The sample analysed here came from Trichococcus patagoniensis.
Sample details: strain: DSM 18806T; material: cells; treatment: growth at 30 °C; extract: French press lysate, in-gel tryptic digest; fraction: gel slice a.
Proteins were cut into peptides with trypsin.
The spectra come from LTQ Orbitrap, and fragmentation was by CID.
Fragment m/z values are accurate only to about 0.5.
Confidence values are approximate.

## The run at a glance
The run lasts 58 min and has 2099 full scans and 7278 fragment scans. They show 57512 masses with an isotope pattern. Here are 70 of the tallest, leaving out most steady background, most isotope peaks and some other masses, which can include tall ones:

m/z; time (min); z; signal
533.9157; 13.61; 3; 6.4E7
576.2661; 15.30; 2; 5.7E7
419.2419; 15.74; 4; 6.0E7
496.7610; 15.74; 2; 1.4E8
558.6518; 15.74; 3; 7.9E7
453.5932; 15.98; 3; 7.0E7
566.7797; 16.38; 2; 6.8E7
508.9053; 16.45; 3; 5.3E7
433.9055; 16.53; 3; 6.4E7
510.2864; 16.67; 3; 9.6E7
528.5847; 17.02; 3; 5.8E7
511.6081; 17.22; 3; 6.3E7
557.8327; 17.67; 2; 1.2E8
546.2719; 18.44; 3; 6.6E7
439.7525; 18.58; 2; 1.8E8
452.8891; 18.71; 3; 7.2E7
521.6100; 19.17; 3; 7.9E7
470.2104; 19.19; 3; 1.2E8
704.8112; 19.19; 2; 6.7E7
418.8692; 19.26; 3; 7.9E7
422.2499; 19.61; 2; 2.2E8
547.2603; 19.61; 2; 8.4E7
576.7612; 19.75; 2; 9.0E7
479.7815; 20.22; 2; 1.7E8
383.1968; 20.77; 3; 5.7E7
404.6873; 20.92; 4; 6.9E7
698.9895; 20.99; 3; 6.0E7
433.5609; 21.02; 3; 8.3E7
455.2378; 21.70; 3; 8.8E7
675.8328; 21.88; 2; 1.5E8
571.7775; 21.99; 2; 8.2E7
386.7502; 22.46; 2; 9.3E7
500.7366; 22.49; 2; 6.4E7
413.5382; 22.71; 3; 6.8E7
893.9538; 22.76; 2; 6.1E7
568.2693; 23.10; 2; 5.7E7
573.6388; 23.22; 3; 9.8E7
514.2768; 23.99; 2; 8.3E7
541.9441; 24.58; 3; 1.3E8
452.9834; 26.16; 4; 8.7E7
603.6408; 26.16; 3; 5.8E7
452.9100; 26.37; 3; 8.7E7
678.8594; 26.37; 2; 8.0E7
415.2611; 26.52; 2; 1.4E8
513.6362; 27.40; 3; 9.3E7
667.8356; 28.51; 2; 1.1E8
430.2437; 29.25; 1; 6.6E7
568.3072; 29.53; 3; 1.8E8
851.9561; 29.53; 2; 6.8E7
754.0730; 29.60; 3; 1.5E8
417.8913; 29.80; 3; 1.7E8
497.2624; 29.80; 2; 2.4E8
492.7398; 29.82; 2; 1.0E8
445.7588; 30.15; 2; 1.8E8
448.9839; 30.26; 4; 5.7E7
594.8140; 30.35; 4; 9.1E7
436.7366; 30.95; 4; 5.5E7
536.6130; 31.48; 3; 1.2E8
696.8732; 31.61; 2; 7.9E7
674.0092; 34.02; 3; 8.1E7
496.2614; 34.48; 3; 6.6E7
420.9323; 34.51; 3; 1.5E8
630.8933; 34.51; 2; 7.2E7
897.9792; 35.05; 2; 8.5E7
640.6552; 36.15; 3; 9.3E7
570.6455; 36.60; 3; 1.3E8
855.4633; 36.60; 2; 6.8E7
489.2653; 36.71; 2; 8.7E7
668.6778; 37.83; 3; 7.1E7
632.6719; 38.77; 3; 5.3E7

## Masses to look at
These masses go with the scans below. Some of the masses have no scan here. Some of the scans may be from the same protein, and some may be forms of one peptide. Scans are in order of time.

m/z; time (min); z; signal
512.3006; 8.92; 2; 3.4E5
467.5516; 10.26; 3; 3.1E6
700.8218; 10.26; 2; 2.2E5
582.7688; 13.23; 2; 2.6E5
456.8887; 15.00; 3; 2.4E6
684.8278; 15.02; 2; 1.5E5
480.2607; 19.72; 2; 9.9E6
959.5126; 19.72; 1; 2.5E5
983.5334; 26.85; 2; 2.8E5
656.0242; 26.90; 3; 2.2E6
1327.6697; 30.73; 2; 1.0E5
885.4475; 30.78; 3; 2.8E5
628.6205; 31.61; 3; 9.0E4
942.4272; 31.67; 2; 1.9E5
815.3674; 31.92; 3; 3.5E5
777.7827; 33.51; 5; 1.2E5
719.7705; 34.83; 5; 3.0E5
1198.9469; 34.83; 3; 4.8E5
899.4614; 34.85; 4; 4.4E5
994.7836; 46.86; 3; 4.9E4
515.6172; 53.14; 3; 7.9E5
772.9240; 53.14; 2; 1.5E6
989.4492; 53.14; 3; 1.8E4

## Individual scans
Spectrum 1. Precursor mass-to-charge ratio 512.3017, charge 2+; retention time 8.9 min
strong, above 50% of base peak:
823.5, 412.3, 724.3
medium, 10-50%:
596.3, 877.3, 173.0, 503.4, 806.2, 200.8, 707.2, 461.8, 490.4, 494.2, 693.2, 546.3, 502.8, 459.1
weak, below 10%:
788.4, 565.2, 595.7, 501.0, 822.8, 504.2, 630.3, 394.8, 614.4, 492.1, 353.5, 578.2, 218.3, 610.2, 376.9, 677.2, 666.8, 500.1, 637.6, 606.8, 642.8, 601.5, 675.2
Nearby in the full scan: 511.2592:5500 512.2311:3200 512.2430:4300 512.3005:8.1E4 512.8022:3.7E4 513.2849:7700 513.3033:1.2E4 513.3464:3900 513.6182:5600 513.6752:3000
Assignments: 459.1 is y4, 596.3 is y5, 724.3 is y6, 823.5 is y7, 412.3 is y7(2+), 461.8 is y8(2+), 200.8 is b2, 565.2 is b5, 693.2 is b6, 806.2 is b7, 877.3 is b8, 578.2 is y5-18, 707.2 is y6-17, 675.2 is b6-18, 788.4 is b7-18, 173.0 is a2, 503.4 is parent-18(2+)
Best hit: TVVQHQIAK
Estimated probability: 99%

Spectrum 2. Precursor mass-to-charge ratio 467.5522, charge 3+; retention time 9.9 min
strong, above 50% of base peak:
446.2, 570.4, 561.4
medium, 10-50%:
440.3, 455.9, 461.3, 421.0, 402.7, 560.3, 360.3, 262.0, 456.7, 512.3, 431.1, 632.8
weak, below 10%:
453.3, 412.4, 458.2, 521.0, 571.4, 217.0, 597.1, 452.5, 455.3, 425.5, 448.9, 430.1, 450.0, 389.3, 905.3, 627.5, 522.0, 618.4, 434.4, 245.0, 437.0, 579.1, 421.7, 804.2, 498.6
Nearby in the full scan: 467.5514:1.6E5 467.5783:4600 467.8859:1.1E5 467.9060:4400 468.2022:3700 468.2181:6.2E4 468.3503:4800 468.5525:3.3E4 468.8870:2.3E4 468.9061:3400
Assignments: 360.3 is y3, 461.3 is y4, 560.3 is y5, 804.2 is y7, 402.7 is y7(2+), 905.3 is y8, 453.3 is y8(2+), 570.4 is y10(2+), 627.5 is y11(2+), 262.0 is b2, 597.1 is b5, 421.0 is b7(2+), 561.4 is y10-18(2+), 245.0 is b2-17, 412.4 is b7-18(2+), 512.3 is b9-18(2+)
Best hit: M[Oxidation]NPHTPM[Oxidation]VTGQR
Estimated probability: 99%

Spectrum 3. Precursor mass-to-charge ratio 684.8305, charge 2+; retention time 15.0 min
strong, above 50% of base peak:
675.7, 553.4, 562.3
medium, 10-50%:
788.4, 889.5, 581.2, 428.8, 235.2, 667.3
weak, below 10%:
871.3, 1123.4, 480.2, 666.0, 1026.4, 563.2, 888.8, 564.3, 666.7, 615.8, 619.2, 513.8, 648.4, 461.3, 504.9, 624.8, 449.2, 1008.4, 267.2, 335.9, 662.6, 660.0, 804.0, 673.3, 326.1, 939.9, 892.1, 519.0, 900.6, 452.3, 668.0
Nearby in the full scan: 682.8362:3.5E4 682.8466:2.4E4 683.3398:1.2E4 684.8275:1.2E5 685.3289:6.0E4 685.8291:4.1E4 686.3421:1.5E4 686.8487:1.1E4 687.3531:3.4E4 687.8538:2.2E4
Assignments: 461.3 is y4, 788.4 is y7, 889.5 is y8, 1026.4 is y9, 513.8 is y9(2+), 1123.4 is y10, 562.3 is y10(2+), 619.2 is y11(2+), 480.2 is b4, 581.2 is b5, 673.3 is y6-18, 871.3 is y8-18, 1008.4 is y9-18, 326.1 is b3-17, 553.4 is y10-18(2+) or a5, 675.7 is parent-18(2+)
Best hit: MNPHTPMVTGQR
Estimated probability: 99%

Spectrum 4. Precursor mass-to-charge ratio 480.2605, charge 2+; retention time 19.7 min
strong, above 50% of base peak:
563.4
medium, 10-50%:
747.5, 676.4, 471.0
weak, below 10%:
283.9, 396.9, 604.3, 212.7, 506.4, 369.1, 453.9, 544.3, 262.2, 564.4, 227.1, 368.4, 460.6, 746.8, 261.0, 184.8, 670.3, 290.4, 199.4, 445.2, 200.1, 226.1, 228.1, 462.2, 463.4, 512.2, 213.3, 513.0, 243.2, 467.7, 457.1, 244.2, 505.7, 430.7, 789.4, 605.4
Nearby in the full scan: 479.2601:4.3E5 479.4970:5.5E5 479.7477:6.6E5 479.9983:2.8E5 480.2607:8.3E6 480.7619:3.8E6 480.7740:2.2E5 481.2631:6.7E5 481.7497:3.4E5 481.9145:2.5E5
Assignments: 290.4 is y2, 506.4 is y4, 563.4 is y5, 676.4 is y6, 747.5 is y7, 283.9 is b3, 670.3 is b7, 471.0 is parent-18(2+), 564.4 is y5+i
Best hit: VLALGSEDR
Estimated probability: 99%

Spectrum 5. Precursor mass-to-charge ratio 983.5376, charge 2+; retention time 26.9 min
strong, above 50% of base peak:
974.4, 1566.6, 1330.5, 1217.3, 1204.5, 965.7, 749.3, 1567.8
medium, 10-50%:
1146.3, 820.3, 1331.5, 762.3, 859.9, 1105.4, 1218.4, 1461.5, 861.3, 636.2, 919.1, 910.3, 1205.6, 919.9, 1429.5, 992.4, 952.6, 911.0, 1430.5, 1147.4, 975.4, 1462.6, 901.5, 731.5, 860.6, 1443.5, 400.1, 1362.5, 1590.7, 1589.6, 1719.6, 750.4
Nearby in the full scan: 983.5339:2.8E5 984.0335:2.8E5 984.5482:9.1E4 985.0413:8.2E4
Assignments: 762.3 is y7, 861.3 is y8, 1146.3 is y11, 1217.3 is y12, 1330.5 is y13, 1429.5 is y14, 1566.6 is y15, 400.1 is b4, 636.2 is b6, 749.3 is b7, 820.3 is b8, 992.4 is b10, 1105.4 is b11, 1204.5 is b12, 1362.5 is b14, 731.5 is b15(2+), 1589.6 is b16, 859.9 is b17(2+), 910.3 is b18(2+) or y18-18(2+), 750.4 is b7+i, 1147.4 is y11+i, 1205.6 is b12+i, 1218.4 is y12+i, 1331.5 is y13+i, 1430.5 is y14+i, 1567.8 is y15+i, 1590.7 is b16+i
Best hit: KVGDHVIAGDIVGTVQETK
Estimated probability: 99%

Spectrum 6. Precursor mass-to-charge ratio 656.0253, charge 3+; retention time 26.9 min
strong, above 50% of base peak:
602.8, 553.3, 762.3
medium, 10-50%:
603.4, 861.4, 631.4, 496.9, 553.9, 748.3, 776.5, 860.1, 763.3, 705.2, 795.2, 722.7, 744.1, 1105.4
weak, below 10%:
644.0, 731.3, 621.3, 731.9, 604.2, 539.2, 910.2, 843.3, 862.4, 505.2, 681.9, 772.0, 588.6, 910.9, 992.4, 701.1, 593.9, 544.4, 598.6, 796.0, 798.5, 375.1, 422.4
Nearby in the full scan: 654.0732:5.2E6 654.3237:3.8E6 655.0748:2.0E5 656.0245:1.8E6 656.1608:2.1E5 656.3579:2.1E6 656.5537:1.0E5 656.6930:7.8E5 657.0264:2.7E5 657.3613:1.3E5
The same neutral mass as scan 5, in a different charge state and at about the same time. Recurring here: that scan's b10, b11, b15(2+), b17(2+), y7 and y8.
Assignments: 505.2 is y4, 604.2 is y5, 705.2 is y6, 762.3 is y7, 861.4 is y8, 375.1 is b7(2+), 992.4 is b10, 496.9 is b10(2+), 1105.4 is b11, 553.3 is b11(2+), 602.8 is b12(2+), 631.4 is b13(2+), 681.9 is b14(2+), 731.9 is b15(2+), 795.2 is b16(2+), 860.1 is b17(2+), 843.3 is y8-18, 544.4 is b11-18(2+), 593.9 is b12-18(2+), 763.3 is y7+i, 862.4 is y8+i
Best hit: KVGDHVIAGDIVGTVQETK
Estimated probability: 99%

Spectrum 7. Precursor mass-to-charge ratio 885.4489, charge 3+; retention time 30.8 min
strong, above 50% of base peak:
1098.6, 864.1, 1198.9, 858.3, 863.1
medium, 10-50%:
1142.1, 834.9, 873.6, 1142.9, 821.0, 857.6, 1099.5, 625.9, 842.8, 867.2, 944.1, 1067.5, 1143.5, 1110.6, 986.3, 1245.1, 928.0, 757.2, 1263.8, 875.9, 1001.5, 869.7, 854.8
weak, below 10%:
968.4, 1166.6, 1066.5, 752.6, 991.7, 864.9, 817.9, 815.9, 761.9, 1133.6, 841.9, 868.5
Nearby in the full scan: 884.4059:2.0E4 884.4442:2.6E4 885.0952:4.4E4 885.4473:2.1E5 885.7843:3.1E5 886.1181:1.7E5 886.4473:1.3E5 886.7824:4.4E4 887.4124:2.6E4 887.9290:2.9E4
Assignments: 834.9 is y16(2+), 928.0 is y18(2+), 864.1 is b19(2+), 1133.6 is b24(2+), 1067.5 is b23-18(2+)
Best hit: EGSITAIGAVSPPGGDTSEPVTQNTLR
Estimated probability: 60%
Alternatives: another sequence or form 40%

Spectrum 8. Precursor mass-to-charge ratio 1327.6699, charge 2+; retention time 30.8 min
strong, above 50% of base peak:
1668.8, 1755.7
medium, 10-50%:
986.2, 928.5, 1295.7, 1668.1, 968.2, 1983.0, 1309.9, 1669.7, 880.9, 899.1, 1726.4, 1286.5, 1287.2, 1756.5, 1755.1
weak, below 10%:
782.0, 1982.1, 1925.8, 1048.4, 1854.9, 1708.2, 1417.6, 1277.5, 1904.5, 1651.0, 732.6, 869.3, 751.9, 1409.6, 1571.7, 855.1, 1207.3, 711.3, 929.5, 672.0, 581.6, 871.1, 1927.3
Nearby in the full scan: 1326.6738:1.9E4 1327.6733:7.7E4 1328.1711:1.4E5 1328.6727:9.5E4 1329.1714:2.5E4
Assignments: 928.5 is y8, 1417.6 is y13, 1571.7 is y15, 1668.8 is y16, 1755.7 is y17, 1854.9 is y18, 1925.8 is y19, 1983.0 is y20, 1048.4 is y21(2+), 672.0 is b7, 899.1 is b10, 986.2 is b11, 1409.6 is b16, 1726.4 is b19, 869.3 is y17-18(2+), 711.3 is b8-18, 968.2 is b11-18, 929.5 is y8+i, 1669.7 is y16+i
Best hit: EGSITAIGAVSPPGGDTSEPVTQNTLR
Estimated probability: 90%

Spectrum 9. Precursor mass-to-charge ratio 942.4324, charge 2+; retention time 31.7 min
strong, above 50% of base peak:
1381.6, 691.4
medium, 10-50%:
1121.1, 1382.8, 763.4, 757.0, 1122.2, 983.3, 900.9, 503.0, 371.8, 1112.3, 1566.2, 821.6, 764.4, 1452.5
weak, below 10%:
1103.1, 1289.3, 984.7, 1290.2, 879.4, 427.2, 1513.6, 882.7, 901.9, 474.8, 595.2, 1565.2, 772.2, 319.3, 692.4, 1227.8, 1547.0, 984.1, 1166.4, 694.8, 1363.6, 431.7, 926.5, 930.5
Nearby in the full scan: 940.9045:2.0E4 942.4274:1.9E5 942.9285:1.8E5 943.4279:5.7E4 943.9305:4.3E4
Assignments: 595.2 is y5, 763.4 is y7, 926.5 is y8, 983.3 is y9, 1112.3 is y10, 1381.6 is y13, 691.4 is y13(2+), 757.0 is y14(2+), 821.6 is y15(2+), 371.8 is b3, 503.0 is b4, 772.2 is b7, 900.9 is b8, 1121.1 is b10, 1289.3 is b12, 1452.5 is b13, 1363.6 is y13-18, 1103.1 is b10-18, 764.4 is y7+i, 901.9 is b8+i, 984.1 is y9+i, 1122.2 is b10+i, 1290.2 is b12+i
Best hit: LEEMPGDEGYPAYLGSR
Estimated probability: 99%

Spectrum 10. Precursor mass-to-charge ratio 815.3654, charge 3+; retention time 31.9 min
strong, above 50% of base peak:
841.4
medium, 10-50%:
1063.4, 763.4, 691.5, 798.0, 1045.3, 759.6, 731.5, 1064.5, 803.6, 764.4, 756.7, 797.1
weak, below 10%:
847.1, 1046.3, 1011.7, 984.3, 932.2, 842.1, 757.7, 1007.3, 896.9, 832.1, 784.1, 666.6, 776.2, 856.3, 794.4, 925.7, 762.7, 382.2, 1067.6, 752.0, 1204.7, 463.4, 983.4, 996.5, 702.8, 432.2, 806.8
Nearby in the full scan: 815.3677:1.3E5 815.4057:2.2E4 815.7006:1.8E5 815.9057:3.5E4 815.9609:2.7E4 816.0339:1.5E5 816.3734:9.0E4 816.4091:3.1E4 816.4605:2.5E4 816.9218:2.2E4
Compared with scan 9, this peptide measures about 560.22 Da heavier. Shared peaks include scan 9's y7, y9, y13(2+) and y14(2+). Shifted by that mass: that scan's b3 to 932.2 (b8 here).
Assignments: 432.2 is y4, 763.4 is y7, 382.2 is y7(2+), 983.4 is y9, 691.5 is y13(2+), 756.7 is y14(2+), 803.6 is b7, 932.2 is b8, 731.5 is b13(2+), 759.6 is b14(2+), 841.4 is b15(2+), 1011.7 is y18-18(2+), 1045.3 is b9-18, 1063.4 is b9 or b19(2+), 764.4 is y7+i, 1046.3 is b9-18+i
Best hit: EMSGRLEEMPGDEGYPAYLGSR
Estimated probability: 90%

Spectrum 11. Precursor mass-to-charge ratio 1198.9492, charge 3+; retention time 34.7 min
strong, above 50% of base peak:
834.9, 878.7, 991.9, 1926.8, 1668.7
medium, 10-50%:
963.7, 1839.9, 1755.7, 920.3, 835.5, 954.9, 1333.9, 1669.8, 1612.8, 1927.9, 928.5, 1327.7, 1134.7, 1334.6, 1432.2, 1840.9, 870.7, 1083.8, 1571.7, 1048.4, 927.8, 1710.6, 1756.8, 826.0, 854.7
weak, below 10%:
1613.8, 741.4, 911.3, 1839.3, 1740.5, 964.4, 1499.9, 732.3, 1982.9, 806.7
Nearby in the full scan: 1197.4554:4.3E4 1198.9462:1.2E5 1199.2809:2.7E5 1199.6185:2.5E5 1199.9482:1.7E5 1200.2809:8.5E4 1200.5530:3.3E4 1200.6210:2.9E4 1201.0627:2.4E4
Against scan 8, this peptide measures about 940.50 Da heavier. Shared peaks include scan 8's y15, y16, y17, y20 and y21(2+). Moved by the same mass: that scan's b7 to 1612.8 (b16 here), b10 to 1839.9 (b19 here), b11 to 1926.8 (b20 here).
Assignments: 732.3 is y6, 1571.7 is y15, 1668.7 is y16, 834.9 is y16(2+), 1755.7 is y17, 878.7 is y17(2+), 927.8 is y18(2+), 1982.9 is y20, 991.9 is y20(2+), 1048.4 is y21(2+), 1083.8 is y22(2+), 1134.7 is y23(2+), 1612.8 is b16, 806.7 is b16(2+), 835.5 is b17(2+), 870.7 is b18(2+), 1839.9 is b19, 920.3 is b19(2+), 1926.8 is b20, 964.4 is b20(2+), 1333.9 is b28(2+), 1432.2 is b30(2+), 1710.6 is b35(2+), 741.4 is b15-18(2+), 1327.7 is b13 or y27(2+), 1613.8 is b16+i, 1756.8 is y17+i, 1840.9 is b19+i, 1927.9 is b20+i
Best hit: VLALGSEDREGSITAIGAVSPPGGDTSEPVTQNTLR
Estimated probability: 90%

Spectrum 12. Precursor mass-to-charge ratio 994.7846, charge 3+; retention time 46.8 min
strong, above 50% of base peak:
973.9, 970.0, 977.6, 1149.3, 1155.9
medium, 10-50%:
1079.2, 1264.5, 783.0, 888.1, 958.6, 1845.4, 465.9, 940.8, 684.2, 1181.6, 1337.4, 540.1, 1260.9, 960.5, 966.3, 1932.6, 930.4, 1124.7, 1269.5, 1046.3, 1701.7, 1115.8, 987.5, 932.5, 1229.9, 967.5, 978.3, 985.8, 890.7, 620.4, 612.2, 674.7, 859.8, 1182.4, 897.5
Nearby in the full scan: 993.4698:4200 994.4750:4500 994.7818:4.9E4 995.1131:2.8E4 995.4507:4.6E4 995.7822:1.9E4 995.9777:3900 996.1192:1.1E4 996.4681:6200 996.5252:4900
Assignments: 1149.3 is y10, 1264.5 is y11, 932.5 is y16(2+), 859.8 is b15(2+), 966.3 is b17(2+)
Best hit: GNEM[Oxidation]TDVLNEFPELIDPNTGESLM[Oxidation]ER
Estimated probability: 60%
Alternatives: another sequence or form 40%

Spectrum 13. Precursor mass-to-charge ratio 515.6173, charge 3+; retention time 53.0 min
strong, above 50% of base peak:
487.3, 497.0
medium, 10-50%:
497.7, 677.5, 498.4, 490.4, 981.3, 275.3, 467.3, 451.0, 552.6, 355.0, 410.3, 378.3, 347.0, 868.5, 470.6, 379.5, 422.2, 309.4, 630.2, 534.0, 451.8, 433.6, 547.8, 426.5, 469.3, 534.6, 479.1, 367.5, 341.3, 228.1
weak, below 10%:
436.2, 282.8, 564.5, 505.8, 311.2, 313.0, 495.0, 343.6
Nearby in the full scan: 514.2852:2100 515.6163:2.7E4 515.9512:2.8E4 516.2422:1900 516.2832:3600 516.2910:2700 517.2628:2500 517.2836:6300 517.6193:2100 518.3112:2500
Assignments: 451.0 is y3, 282.8 is y4(2+), 677.5 is y5, 630.2 is y11(2+), 868.5 is b9, 981.3 is b10, 547.8 is b11(2+)
Best hit: VGELGLIGEIIEM[Oxidation]R
Estimated probability: 90%

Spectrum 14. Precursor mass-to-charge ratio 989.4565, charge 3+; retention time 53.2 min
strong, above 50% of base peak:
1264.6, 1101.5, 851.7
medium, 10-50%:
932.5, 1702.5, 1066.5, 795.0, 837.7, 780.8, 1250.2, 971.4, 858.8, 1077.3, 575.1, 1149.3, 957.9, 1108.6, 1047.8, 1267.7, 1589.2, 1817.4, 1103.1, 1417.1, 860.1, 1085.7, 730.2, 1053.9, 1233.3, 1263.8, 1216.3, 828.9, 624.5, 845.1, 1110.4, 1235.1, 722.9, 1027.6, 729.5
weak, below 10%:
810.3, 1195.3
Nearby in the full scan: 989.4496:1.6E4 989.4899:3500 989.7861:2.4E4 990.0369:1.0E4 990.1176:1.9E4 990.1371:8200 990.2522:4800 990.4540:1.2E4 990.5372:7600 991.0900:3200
Assignments: 1149.3 is y10, 575.1 is y10(2+), 810.3 is y14(2+), 858.8 is y15(2+), 932.5 is y16(2+), 1053.9 is y18(2+), 1110.4 is y19(2+), 1267.7 is y22(2+), 860.1 is b8, 1103.1 is b10, 1250.2 is b11, 1589.2 is b14, 795.0 is b14(2+), 1702.5 is b15, 851.7 is b15(2+), 1817.4 is b16, 957.9 is b17(2+), 1101.5 is y19-18(2+), 1233.3 is b11-17, 729.5 is b13-18(2+)
Best hit: GNEMTDVLNEFPELIDPNTGESLM[Oxidation]ER
Estimated probability: 90%

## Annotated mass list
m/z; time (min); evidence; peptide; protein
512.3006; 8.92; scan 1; TVVQHQIAK; atpA
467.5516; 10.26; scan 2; M[Oxidation]NPHTPM[Oxidation]VTGQR; atpA
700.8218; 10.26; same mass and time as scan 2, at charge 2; M[Oxidation]NPHTPM[Oxidation]VTGQR; atpA
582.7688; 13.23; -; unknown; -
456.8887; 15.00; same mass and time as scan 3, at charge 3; MNPHTPMVTGQR; atpA
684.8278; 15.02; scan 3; MNPHTPMVTGQR; atpA
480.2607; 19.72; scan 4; VLALGSEDR; atpA
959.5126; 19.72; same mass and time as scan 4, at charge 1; VLALGSEDR; atpA
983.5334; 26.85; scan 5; KVGDHVIAGDIVGTVQETK; atpA
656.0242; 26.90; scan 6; KVGDHVIAGDIVGTVQETK; atpA
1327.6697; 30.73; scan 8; EGSITAIGAVSPPGGDTSEPVTQNTLR; atpA
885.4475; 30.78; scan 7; EGSITAIGAVSPPGGDTSEPVTQNTLR (uncertain); atpA, if the peptide is right
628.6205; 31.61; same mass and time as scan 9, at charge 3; LEEMPGDEGYPAYLGSR; atpA
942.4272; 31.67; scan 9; LEEMPGDEGYPAYLGSR; atpA
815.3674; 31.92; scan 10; EMSGRLEEMPGDEGYPAYLGSR; atpA
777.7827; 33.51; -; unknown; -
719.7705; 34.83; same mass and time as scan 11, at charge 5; VLALGSEDREGSITAIGAVSPPGGDTSEPVTQNTLR; atpA
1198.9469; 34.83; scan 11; VLALGSEDREGSITAIGAVSPPGGDTSEPVTQNTLR; atpA
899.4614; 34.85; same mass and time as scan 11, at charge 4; VLALGSEDREGSITAIGAVSPPGGDTSEPVTQNTLR; atpA
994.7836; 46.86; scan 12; GNEM[Oxidation]TDVLNEFPELIDPNTGESLM[Oxidation]ER (uncertain); atpA, if the peptide is right
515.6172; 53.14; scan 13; VGELGLIGEIIEM[Oxidation]R; atpA
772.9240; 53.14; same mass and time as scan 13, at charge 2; VGELGLIGEIIEM[Oxidation]R; atpA
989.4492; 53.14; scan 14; GNEMTDVLNEFPELIDPNTGESLM[Oxidation]ER; atpA

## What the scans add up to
- Scans 1, 2, 3, 4, 5, 6, 8, 9, 10, 11, 13 and 14: 10 peptides of V-type ATP synthase alpha chain (atpA, A0A2T5IRF4). These scans cover residues 30-43, 125-143, 203-214, 239-247, 263-288, 340-361 and 372-407 of its 594 residues. Scans 7 and 12 may belong here too.